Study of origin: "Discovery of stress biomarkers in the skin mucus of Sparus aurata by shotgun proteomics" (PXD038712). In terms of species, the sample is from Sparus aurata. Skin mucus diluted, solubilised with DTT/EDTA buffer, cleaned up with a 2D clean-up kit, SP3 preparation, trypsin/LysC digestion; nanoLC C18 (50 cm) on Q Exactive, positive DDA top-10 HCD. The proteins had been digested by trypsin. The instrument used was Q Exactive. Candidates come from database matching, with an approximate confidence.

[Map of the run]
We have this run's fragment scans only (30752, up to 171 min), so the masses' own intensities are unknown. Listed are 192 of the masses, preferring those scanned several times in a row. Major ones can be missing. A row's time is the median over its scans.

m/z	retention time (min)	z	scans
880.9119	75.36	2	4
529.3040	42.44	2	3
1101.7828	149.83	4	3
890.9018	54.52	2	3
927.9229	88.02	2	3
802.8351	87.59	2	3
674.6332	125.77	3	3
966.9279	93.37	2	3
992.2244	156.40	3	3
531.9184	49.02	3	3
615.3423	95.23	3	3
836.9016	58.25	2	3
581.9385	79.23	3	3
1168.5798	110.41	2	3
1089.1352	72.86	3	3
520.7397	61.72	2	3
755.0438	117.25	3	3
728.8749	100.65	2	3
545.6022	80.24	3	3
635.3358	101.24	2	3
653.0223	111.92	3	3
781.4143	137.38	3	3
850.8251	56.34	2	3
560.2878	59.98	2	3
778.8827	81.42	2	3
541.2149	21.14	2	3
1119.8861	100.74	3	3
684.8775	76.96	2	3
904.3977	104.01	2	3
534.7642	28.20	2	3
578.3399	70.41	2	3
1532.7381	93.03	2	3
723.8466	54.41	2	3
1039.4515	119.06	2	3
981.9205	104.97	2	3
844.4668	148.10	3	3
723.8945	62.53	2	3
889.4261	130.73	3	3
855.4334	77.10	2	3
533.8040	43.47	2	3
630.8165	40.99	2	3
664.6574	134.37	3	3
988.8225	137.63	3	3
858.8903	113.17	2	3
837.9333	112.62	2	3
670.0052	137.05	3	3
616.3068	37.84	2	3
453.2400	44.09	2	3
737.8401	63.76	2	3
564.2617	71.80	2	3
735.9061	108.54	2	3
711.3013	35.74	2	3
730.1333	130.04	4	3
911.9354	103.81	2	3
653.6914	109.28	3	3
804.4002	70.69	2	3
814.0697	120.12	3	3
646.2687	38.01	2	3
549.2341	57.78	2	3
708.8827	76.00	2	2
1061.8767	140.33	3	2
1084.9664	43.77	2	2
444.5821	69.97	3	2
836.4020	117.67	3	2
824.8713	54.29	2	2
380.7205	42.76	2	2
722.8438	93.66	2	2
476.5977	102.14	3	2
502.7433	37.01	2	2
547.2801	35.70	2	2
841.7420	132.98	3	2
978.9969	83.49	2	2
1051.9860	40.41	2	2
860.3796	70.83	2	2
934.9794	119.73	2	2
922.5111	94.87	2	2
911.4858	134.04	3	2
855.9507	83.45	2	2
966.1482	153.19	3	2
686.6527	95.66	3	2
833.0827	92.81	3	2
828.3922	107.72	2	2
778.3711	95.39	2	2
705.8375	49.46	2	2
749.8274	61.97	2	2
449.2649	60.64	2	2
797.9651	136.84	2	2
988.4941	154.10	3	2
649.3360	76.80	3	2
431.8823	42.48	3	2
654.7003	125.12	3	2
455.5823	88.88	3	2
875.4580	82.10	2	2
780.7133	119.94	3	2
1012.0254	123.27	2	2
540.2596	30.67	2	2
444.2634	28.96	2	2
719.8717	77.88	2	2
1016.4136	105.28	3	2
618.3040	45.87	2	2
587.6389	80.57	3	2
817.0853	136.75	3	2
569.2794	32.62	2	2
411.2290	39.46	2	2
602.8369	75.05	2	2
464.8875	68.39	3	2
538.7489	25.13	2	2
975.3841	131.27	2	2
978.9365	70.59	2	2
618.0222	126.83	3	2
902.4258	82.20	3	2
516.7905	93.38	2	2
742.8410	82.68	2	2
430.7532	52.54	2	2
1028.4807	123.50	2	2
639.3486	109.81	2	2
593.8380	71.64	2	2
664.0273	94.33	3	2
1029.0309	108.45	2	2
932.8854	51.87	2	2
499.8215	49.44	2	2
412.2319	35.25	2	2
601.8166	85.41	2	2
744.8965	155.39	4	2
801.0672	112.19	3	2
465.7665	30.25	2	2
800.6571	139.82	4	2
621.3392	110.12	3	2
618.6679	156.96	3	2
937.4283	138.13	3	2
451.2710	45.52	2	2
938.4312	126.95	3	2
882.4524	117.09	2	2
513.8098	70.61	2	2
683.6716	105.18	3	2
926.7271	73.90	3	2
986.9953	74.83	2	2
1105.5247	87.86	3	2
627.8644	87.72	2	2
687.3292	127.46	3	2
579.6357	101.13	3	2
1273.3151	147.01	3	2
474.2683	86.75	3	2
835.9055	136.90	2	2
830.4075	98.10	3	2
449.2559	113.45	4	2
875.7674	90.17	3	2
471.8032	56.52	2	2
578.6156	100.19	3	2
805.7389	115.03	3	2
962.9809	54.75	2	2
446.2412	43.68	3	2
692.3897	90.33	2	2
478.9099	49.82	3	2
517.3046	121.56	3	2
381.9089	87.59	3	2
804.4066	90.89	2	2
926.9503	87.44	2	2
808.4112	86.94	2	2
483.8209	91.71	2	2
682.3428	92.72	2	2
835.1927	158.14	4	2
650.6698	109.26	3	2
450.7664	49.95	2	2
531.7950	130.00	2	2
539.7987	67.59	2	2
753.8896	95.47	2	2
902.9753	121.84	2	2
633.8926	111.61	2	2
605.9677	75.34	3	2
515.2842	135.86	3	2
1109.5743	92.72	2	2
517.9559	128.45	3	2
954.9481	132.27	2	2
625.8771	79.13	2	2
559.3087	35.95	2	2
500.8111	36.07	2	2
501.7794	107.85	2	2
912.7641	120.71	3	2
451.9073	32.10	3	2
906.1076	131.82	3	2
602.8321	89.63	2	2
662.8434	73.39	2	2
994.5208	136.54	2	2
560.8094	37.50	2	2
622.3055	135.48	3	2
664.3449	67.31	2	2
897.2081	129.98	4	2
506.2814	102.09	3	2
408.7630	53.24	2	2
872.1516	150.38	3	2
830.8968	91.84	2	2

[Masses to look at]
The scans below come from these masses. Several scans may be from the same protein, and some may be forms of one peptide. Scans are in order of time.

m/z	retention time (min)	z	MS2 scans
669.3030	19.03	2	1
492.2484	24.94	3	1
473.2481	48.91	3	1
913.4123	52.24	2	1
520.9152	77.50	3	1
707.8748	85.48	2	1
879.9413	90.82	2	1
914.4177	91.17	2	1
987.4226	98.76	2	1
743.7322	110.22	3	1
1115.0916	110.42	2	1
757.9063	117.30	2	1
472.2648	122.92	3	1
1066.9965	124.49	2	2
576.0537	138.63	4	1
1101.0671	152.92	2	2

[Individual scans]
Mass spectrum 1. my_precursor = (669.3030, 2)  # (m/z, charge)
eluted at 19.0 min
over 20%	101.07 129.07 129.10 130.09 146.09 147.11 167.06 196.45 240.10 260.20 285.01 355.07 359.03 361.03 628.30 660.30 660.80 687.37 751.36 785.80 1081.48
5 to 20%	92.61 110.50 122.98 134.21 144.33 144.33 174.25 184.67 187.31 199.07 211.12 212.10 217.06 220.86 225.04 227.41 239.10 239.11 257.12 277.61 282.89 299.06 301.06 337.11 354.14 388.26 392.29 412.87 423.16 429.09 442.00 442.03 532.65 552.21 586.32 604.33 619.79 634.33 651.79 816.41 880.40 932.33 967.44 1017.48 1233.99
Putative peptide: QQNSEM[Oxidation]SEQLK, 99%
Annotation:
101.07  a_1
129.10  y_1-18
130.09  y_1-17
147.11  y_1
239.11  b_2-18
240.10  b_2-17
257.12  b_2
260.20  y_2
354.14  b_3-17
388.26  y_3
586.32  y_5-18
604.33  y_5
660.30  precursor-18(2+)
660.80  precursor-17(2+)
687.37  y_6-64
751.36  y_6
816.41  y_7-64
880.40  y_7
932.33  b_8-18
967.44  y_8
1081.48  y_9

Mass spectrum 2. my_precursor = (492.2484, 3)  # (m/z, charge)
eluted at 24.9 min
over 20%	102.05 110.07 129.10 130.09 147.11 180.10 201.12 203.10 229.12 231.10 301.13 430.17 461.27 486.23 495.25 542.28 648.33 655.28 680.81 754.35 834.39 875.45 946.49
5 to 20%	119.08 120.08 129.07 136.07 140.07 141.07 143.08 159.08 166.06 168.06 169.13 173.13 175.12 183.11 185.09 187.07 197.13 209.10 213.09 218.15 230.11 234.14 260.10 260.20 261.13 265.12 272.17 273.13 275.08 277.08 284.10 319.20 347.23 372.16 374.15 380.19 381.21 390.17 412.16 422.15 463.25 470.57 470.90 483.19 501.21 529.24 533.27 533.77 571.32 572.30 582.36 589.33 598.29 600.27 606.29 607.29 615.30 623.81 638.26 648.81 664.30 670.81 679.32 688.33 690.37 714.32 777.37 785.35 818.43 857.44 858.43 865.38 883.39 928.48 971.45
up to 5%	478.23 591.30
Putative peptide: VEYHAGGATQNSIK, 99%
Annotation:
102.05  Imm-E
110.07  Imm-H
129.10  y_1-18
130.09  y_1-17
136.07  Imm-Y
147.11  y_1
201.12  a_2
229.12  b_2
230.11  int. GAT
260.20  y_2
347.23  y_3
372.16  int. YHA
381.21  y_7(2+)
412.16  int. EYH-18
430.17  int. EYH
461.27  y_4
501.21  int. EYHA
529.24  b_4
533.27  y_11-18(2+)
533.77  y_11-17(2+)
542.28  y_11(2+)
571.32  y_5-18
572.30  y_5-17
589.33  y_5
600.27  b_5
623.81  y_12(2+)
679.32  y_13-18(2+)
688.33  y_13(2+)
690.37  y_6
714.32  b_7
785.35  b_8
818.43  y_8
857.44  y_9-18
858.43  y_9-17
875.45  y_9
928.48  y_10-18
946.49  y_10

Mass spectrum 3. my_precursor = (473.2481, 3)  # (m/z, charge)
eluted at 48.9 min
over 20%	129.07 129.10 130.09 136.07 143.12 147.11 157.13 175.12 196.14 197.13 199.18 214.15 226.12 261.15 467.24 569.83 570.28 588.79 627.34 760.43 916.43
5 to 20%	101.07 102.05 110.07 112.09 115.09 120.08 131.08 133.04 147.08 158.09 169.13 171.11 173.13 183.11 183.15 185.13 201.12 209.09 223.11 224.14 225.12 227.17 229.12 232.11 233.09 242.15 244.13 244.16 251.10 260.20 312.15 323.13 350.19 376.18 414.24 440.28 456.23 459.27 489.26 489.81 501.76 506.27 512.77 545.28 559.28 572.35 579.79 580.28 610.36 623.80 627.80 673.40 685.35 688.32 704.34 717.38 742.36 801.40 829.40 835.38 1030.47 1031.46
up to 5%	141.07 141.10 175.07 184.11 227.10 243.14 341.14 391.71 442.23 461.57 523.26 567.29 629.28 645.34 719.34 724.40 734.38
Putative peptide: QISSLRDELDNK, 99%
Annotation:
101.07  a_1
102.05  Imm-E
112.09  Imm-R-17
129.10  y_1-18
130.09  y_1-17
131.08  y_2(2+)
147.11  y_1
214.15  a_2
224.14  b_2-18
225.12  b_2-17
242.15  b_2
243.14  y_2-18
244.13  y_2-17
261.15  y_2
312.15  b_3-17
376.18  y_3
391.71  b_7-18(2+)
456.23  b_8-18(2+)
467.24  precursor-18(3+)
489.26  y_4
501.76  y_8(2+)
512.77  b_9-18(2+)
545.28  y_9(2+)
570.28  b_10-18(2+)
579.79  y_10-18(2+)
580.28  y_10-17(2+)
588.79  y_10(2+)
627.80  b_11-17(2+)
645.34  y_11(2+)

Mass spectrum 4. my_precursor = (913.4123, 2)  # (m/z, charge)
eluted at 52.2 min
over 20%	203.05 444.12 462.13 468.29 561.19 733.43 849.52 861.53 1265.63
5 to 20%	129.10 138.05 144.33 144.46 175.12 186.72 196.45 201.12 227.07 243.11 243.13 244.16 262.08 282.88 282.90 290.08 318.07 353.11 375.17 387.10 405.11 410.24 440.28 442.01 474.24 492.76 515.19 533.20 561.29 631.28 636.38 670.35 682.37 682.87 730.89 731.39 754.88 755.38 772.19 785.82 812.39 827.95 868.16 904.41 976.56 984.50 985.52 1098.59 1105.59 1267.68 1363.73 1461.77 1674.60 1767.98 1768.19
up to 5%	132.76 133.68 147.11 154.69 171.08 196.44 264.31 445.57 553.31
Putative peptide: [Acetyl]-C[Carbamidomethyl]DSGVC[Carbamidomethyl]EDKPPAPPVR, 99%
Annotation:
175.12  y_1
203.05  b_1
290.08  a_2
318.07  b_2
387.10  b_3-18
405.11  b_3
444.12  b_4-18
462.13  b_4
468.29  y_4
533.20  a_5
561.19  b_5
636.38  y_6
733.43  y_7
754.88  y_14(2+)
755.38  y_14(2+) isotope
812.39  y_15(2+)
861.53  y_8
904.41  precursor-18(2+)
976.56  y_9
1105.59  y_10
1265.63  y_11

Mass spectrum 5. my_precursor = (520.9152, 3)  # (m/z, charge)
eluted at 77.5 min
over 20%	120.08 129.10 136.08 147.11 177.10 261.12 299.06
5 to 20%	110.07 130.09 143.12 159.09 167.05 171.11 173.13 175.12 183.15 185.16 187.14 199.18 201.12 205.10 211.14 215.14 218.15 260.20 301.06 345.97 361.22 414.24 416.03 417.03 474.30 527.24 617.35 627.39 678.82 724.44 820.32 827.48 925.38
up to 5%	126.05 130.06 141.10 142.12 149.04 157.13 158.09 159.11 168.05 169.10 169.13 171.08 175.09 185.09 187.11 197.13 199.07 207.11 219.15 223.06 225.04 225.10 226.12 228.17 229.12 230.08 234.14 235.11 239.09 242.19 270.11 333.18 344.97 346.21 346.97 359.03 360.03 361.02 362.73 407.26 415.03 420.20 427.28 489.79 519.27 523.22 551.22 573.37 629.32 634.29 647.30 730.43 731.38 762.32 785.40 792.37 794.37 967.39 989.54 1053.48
Putative peptide: GFGFVKYDNAEDAK, 99%
Annotation:
120.08  Imm-F
129.10  y_1-18
130.09  y_1-17
136.08  Imm-Y
147.11  y_1
177.10  a_2
201.12  y_2-17
205.10  b_2
218.15  y_2
333.18  y_3
527.24  y_9(2+)
647.30  y_6
678.82  y_12(2+)
762.32  y_7
925.38  y_8
1053.48  y_9

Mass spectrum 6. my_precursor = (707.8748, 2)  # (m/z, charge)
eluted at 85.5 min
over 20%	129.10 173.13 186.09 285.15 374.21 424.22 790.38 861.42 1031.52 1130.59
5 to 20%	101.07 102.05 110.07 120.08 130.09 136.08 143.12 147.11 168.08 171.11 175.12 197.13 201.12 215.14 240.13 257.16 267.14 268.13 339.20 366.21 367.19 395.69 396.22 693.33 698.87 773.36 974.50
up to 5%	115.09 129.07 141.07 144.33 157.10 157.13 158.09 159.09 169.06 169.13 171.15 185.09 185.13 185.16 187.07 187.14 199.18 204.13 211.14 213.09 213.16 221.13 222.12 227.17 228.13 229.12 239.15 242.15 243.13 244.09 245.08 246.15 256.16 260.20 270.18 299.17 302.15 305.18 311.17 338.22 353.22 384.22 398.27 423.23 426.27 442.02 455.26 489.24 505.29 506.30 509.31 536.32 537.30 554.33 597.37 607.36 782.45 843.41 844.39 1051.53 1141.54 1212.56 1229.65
Putative peptide: QGVVGIAPGFDQAR, 75% or anything else, 25%
Annotation:
101.07  a_1
120.08  Imm-F
129.10  int. GV-28
143.12  int. GI-28
157.10  int. GV
157.13  int. IA-28
158.09  a_2
168.08  b_2-18
169.06  b_2-17
171.11  int. GI
175.12  y_1
185.13  int. IA
186.09  b_2
242.15  int. GIA
244.09  int. DQ
246.15  y_2
256.16  int. GVV
257.16  a_3
267.14  b_3-18
268.13  b_3-17
270.18  int. VGI
285.15  b_3
302.15  int. PGF
339.20  int. GIAP
366.21  b_4-18
367.19  b_4-17
374.21  y_3
384.22  b_4
395.69  y_7(2+)
423.23  b_5-18
424.22  b_5-17
489.24  y_4
536.32  b_6-18
537.30  b_6-17
554.33  b_6
607.36  b_7-18
693.33  y_6
698.87  precursor-18(2+)
773.36  y_7-17
790.38  y_7
843.41  y_8-18
844.39  y_8-17
861.42  y_8
974.50  y_9
1031.52  y_10
1130.59  y_11
1229.65  y_12

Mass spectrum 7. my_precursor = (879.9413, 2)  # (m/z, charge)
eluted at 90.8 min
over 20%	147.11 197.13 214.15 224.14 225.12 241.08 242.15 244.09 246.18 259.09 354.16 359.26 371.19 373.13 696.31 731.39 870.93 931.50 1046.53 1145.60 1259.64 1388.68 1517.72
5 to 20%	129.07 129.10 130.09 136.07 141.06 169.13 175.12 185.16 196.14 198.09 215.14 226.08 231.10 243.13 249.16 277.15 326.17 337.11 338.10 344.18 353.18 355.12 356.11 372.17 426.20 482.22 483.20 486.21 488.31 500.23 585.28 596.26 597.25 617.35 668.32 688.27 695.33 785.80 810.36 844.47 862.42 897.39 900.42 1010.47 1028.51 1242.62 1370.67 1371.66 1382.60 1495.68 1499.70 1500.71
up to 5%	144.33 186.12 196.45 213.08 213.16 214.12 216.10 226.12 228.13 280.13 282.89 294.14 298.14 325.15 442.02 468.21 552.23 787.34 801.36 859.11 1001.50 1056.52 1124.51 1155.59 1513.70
Putative peptide: QLEENVDSLNEELVK, 99%
Annotation:
129.10  y_1-18
130.09  y_1-17
147.11  y_1
185.16  int. LV-28
186.12  int. NV-28
213.16  int. LV
214.12  int. NV
214.15  a_2
215.14  int. LE-28
216.10  int. EN-28
224.14  b_2-18
225.12  b_2-17
226.08  int. EN-18
228.13  int. LN
231.10  int. EE-28
241.08  int. EE-18
242.15  b_2
243.13  int. LE
244.09  int. EN
246.18  y_2
259.09  int. EE
353.18  b_3-18
354.16  b_3-17
355.12  int. EEN-18
359.26  y_3
371.19  b_3
372.17  int. LEE
373.13  int. EEN
482.22  b_4-18
483.20  b_4-17
486.21  int. LEEN
488.31  y_4
500.23  b_4
596.26  b_5-18
597.25  b_5-17
617.35  y_5
695.33  b_6-18
696.31  b_6-17
731.39  y_6
810.36  b_7-18
844.47  y_7
870.93  precursor-18(2+)
897.39  b_8-18
931.50  y_8
1010.47  b_9-18
1028.51  y_9-18
1046.53  y_9
1124.51  b_10-18
1145.60  y_10
1242.62  y_11-17
1259.64  y_11
1370.67  y_12-18
1371.66  y_12-17
1382.60  b_12-18
1388.68  y_12
1495.68  b_13-18
1499.70  y_13-18
1500.71  y_13-18 isotope
1513.70  b_13
1517.72  y_13

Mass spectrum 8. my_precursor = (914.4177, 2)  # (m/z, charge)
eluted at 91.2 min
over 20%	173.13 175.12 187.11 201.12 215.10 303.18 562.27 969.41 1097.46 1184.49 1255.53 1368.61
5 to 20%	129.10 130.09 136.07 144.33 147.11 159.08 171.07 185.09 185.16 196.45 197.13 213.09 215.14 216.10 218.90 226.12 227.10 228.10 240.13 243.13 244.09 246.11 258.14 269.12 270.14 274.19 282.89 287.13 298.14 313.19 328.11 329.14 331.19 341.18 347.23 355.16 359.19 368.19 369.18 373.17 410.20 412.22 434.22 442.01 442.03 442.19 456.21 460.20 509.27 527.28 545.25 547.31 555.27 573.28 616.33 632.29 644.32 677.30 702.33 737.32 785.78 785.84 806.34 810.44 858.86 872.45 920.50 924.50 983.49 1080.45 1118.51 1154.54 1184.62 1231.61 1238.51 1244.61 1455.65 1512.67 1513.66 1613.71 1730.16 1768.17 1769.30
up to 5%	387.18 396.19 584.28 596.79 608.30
Putative peptide: DVTGSLASQYEDQMQR, 90%
Annotation:
136.07  Imm-Y
159.08  int. TG
173.13  int. VT-28
175.12  y_1
187.11  a_2
201.12  int. VT
215.10  b_2
216.10  int. SQ
228.10  int. TGS-18
240.13  int. VTG-18
244.09  int. DQ
246.11  int. TGS
258.14  int. VTG
269.12  int. ASQ-18
287.13  int. ASQ
298.14  b_3-18
303.18  y_2
355.16  b_4-18
359.19  int. TGSL
373.17  b_4
434.22  y_3
442.19  b_5-18
460.20  b_5
545.25  y_4-17
555.27  b_6-18
562.27  y_4
573.28  b_6
616.33  a_7
644.32  b_7
677.30  y_5
806.34  y_6
969.41  y_7
1097.46  y_8
1184.49  y_9
1238.51  y_10-17
1255.53  y_10
1368.61  y_11
1455.65  y_12
1512.67  y_13
1513.66  y_13 isotope
1613.71  y_14

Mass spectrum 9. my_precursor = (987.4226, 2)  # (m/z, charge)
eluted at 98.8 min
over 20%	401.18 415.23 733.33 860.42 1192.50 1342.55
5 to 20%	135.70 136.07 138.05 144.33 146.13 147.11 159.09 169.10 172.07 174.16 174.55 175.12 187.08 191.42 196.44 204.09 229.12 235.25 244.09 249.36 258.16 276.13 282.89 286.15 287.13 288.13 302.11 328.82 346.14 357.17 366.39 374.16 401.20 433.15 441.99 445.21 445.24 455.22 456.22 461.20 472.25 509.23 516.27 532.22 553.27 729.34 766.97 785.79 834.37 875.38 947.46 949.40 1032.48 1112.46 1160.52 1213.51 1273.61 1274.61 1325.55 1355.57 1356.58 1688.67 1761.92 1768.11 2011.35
Putative peptide: VWDMVETYDTGC[Carbamidomethyl]TPGGGK via the M+1 peak, 99%
Annotation:
136.07  Imm-Y
147.11  y_1
159.09  Imm-W
172.07  int. GGG
258.16  a_2
286.15  b_2
346.14  int. DMV
401.18  b_3
415.23  y_5
433.15  int. WDM
516.27  y_6
532.22  b_4
733.33  y_8
834.37  y_9
949.40  y_10
1112.46  y_11
1213.51  y_12
1342.55  y_13

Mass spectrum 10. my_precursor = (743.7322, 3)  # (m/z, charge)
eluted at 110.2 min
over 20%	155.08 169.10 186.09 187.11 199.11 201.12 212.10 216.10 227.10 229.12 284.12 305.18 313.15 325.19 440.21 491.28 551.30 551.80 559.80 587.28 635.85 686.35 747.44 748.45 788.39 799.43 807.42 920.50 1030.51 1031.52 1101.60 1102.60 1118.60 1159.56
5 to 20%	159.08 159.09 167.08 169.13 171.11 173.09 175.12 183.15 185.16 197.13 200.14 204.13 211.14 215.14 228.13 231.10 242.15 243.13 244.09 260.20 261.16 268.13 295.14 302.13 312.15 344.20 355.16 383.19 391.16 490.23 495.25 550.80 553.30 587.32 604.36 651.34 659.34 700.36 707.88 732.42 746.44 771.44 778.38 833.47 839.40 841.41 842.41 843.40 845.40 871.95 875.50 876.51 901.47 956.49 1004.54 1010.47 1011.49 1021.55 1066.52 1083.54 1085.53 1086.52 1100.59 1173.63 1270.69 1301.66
Putative peptide: IPVQDFVPNTPTSTQISVTGK, 99%
Annotation:
183.15  a_2
187.11  y_2-17
204.13  y_2
211.14  b_2
295.14  int. PNT-18
305.18  y_3
313.15  int. PNT
325.19  int. PVQ
344.20  int. FVP
391.16  int. QDF
440.21  int. PVQD
490.23  int. VQDF
491.28  y_5
550.80  y_11-18(2+)
553.30  b_5
559.80  y_11(2+)
587.28  int. PVQDF
604.36  y_6
686.35  int. PVQDFV
700.36  b_6
732.42  y_7
771.44  a_7
799.43  b_7
833.47  y_8
920.50  y_9
1021.55  y_10
1100.59  y_11-18
1118.60  y_11

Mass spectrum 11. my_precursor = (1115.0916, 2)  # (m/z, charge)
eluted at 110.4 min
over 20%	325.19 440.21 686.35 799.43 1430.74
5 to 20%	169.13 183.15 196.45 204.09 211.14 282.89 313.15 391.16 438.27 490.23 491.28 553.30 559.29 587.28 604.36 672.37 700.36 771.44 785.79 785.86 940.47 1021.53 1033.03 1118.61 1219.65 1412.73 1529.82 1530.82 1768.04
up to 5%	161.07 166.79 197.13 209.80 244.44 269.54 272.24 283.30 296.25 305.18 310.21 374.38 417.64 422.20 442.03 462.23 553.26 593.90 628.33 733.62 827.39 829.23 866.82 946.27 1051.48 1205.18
The same neutral mass as scan 10, in a different charge state and at about the same time. Recurring here: scan 10's b_2, b_5, b_6, b_7, y_3, y_5, y_6 and y_11.
Putative peptide: IPVQDFVPNTPTSTQISVTGK, 99%
Annotation:
169.13  int. PV-28
183.15  a_2
197.13  int. PV
211.14  b_2
305.18  y_3
310.21  b_3
313.15  int. PNT
325.19  int. PVQ
391.16  int. QDF
438.27  b_4
440.21  int. PVQD
490.23  int. VQDF
491.28  y_5
553.30  b_5
587.28  int. PVQDF
604.36  y_6
628.33  int. PTSTQI
672.37  a_6
686.35  int. PVQDFV
700.36  b_6
771.44  a_7
799.43  b_7
1118.61  y_11
1219.65  y_12
1412.73  y_14-18
1430.74  y_14
1529.82  y_15
1530.82  y_15 isotope

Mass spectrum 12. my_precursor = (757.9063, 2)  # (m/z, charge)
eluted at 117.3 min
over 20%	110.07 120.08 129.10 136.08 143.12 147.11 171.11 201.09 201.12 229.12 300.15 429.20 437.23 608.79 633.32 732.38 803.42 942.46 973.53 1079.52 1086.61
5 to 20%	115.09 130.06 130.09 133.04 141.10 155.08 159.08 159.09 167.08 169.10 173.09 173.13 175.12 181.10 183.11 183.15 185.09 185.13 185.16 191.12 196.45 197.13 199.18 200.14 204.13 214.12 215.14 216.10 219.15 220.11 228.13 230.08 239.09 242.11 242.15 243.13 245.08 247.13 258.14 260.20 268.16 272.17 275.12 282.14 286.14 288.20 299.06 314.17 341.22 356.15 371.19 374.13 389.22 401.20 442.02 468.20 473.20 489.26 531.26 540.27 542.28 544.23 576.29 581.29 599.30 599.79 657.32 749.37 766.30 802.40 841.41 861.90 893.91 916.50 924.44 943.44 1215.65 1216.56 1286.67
Putative peptide: DLAEIGIAVGSNDIK, 99%
Annotation:
129.10  y_1-18
130.09  y_1-17
143.12  int. IG-28
147.11  y_1
171.11  int. IG
173.09  int. AE-28
185.13  int. LA
201.09  int. AE
201.12  a_2
215.14  int. EI-28
228.13  int. AVG
229.12  b_2
230.08  int. ND
242.15  int. GIA
243.13  int. EI
260.20  y_2
282.14  b_3-18
300.15  b_3
314.17  int. LAE
341.22  int. GIAV
371.19  int. AEIG
374.13  int. GSND
401.20  a_4
429.20  b_4
489.26  y_4
542.28  b_5
576.29  y_5
581.29  b_6-18
599.30  b_6
633.32  y_6
732.38  y_7
803.42  y_8
916.50  y_9
973.53  y_10
1086.61  y_11
1215.65  y_12

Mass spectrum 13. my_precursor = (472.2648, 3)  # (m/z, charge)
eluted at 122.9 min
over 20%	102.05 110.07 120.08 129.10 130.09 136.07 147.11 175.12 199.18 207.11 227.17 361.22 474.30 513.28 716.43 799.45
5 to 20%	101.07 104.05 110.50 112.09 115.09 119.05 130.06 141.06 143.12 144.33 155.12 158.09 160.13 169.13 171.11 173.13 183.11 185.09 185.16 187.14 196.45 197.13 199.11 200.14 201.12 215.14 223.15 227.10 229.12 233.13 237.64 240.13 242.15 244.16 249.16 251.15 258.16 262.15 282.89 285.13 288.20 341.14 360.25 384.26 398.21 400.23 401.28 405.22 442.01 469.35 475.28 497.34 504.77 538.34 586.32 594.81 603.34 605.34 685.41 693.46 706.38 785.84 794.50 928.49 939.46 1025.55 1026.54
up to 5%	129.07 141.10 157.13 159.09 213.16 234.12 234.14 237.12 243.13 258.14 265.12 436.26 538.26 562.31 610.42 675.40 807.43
Putative peptide: LLYPENFHLLR, 99%
Annotation:
102.05  Imm-E
110.07  Imm-H
112.09  Imm-R-17
120.08  Imm-F
136.07  Imm-Y
158.09  y_1-17
175.12  y_1
199.11  int. PE-28
199.18  a_2
223.15  int. HL-28
227.10  int. PE
227.17  b_2
251.15  int. HL
285.13  int. FH
288.20  y_2
341.14  int. PEN
384.26  y_3-17
398.21  int. FHL
400.23  y_6(2+)
401.28  y_3
504.77  y_8-17(2+)
513.28  y_8(2+)
538.34  y_4
594.81  y_9(2+)
685.41  y_5
799.45  y_6
928.49  y_7
1025.55  y_8

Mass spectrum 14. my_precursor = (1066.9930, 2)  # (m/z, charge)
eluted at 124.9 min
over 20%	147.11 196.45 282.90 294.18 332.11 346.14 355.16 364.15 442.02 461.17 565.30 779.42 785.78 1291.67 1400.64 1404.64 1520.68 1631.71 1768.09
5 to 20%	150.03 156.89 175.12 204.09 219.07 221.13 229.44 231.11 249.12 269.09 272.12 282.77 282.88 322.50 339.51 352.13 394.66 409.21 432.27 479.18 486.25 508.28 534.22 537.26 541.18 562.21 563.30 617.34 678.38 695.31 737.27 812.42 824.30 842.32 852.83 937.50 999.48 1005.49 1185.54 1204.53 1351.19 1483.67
Putative peptide: FTDDTFDPEQSATIGVDFK, 90%
Annotation:
147.11  y_1
221.13  a_2
231.11  b_2-18
249.12  b_2
272.12  int. GVD
294.18  y_2
332.11  int. TDD
346.14  b_3-18
355.16  int. PEQ
364.15  b_3
409.21  y_3
461.17  b_4-18
479.18  b_4
562.21  b_5-18
565.30  y_5
678.38  y_6
779.42  y_7
824.30  b_7-18
842.32  b_7
937.50  y_9

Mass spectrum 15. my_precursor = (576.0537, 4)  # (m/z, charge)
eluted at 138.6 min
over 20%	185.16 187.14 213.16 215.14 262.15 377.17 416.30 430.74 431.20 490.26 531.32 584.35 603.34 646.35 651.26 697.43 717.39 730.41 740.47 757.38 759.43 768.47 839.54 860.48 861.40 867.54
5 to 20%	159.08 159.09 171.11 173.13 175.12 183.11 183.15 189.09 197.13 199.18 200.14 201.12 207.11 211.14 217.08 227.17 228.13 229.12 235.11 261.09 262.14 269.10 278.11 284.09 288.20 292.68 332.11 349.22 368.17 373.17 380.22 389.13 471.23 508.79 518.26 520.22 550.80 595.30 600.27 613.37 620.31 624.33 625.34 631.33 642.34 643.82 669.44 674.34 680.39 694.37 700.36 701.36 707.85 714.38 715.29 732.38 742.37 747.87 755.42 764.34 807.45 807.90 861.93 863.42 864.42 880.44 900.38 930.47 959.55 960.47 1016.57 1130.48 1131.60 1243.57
Putative peptide: VLVMHGGLFSEDGVTLDDLRK, 99%
Annotation:
185.16  a_2
200.14  y_3-17(2+)
213.16  b_2
228.13  int. GGL
332.11  int. SED
368.17  int. VMH
373.17  int. DGVT
380.22  y_6(2+)
389.13  int. SEDG
416.30  y_3
430.74  y_7(2+)
508.79  y_9(2+)
531.32  y_4
620.31  y_17(3+)
646.35  y_5
674.34  y_12(2+)
694.37  b_7
747.87  y_13(2+)
759.43  y_6
807.45  b_8
860.48  y_7
959.55  y_8
1016.57  y_9
1131.60  y_10

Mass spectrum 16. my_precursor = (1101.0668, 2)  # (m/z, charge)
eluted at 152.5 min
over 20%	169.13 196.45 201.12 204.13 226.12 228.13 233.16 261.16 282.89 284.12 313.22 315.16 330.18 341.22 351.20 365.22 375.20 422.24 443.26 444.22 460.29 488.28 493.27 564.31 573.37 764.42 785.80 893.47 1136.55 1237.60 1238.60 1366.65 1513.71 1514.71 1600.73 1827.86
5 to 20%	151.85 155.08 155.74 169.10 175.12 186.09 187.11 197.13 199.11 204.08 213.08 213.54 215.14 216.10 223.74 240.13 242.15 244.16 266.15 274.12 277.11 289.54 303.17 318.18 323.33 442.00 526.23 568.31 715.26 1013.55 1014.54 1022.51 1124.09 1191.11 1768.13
Putative peptide: LFIGGLSFETNEESLAAAFGK, 90%
Annotation:
187.11  y_2-17
201.12  int. LS
204.13  y_2
216.10  int. TN
228.13  int. IGG
233.16  a_2
261.16  b_2
277.11  int. FE
315.16  int. GGLS
318.18  int. FIG
341.22  int. IGGL
351.20  y_3
375.20  int. FIGG
422.24  y_4
460.29  a_5
488.28  b_5
493.27  y_5
564.31  y_6
764.42  y_8
893.47  y_9
1022.51  y_10
1136.55  y_11
1237.60  y_12
1238.60  y_12 isotope
1366.65  y_13
1513.71  y_14
1514.71  y_14 isotope
1600.73  y_15
1827.86  y_18

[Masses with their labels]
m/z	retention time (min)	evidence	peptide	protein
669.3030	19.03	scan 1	QQNSEM[Oxidation]SEQLK	GOLGA2
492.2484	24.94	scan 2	VEYHAGGATQNSIK	ADK
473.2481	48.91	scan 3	QISSLRDELDNK	KIF5B
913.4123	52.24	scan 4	[Acetyl]-C[Carbamidomethyl]DSGVC[Carbamidomethyl]EDKPPAPPVR	PAK2
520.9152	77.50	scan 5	GFGFVKYDNAEDAK	cirbpa
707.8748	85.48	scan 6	QGVVGIAPGFDQAR (uncertain)	-
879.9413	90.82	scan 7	QLEENVDSLNEELVK	KIF5B
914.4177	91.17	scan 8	DVTGSLASQYEDQMQR	Complement C3-like (A0A671XQY0)
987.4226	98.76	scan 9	VWDMVETYDTGC[Carbamidomethyl]TPGGGK via the M+1 peak	Complement C3-like (A0A671XQY0)
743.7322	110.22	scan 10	IPVQDFVPNTPTSTQISVTGK	Complement C3-like (A0A671XQY0)
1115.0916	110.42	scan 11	IPVQDFVPNTPTSTQISVTGK	Complement C3-like (A0A671XQY0)
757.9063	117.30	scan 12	DLAEIGIAVGSNDIK	KIF5B
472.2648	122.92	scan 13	LLYPENFHLLR	PPP5C
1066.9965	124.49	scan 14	FTDDTFDPEQSATIGVDFK	RAB18
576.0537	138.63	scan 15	VLVMHGGLFSEDGVTLDDLRK	PPP5C
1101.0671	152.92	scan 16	LFIGGLSFETNEESLAAAFGK	cirbpa

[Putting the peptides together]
- Scans 3, 7 and 12: 3 peptides of Kinesin-like protein (KIF5B, A0A671WMP3). These scans cover residues 559-573, 659-673 and 713-724 of its 963 residues.
- Scans 5 and 16: 2 peptides of Cold inducible RNA binding protein a (cirbpa, A0A671WTP3). These scans cover residues 7-27 and 47-60 of its 182 residues.
- Scans 8, 9, 10 and 11: 3 peptides of Complement C3-like (LOC115582832, A0A671XQY0). These scans cover residues 603-620, 665-680 and 956-976 of its 1651 residues.
- Scans 13 and 15: 2 peptides of Serine/threonine-protein phosphatase (PPP5C, A0A671WSR5). These scans cover residues 283-293 and 340-360 of its 491 residues.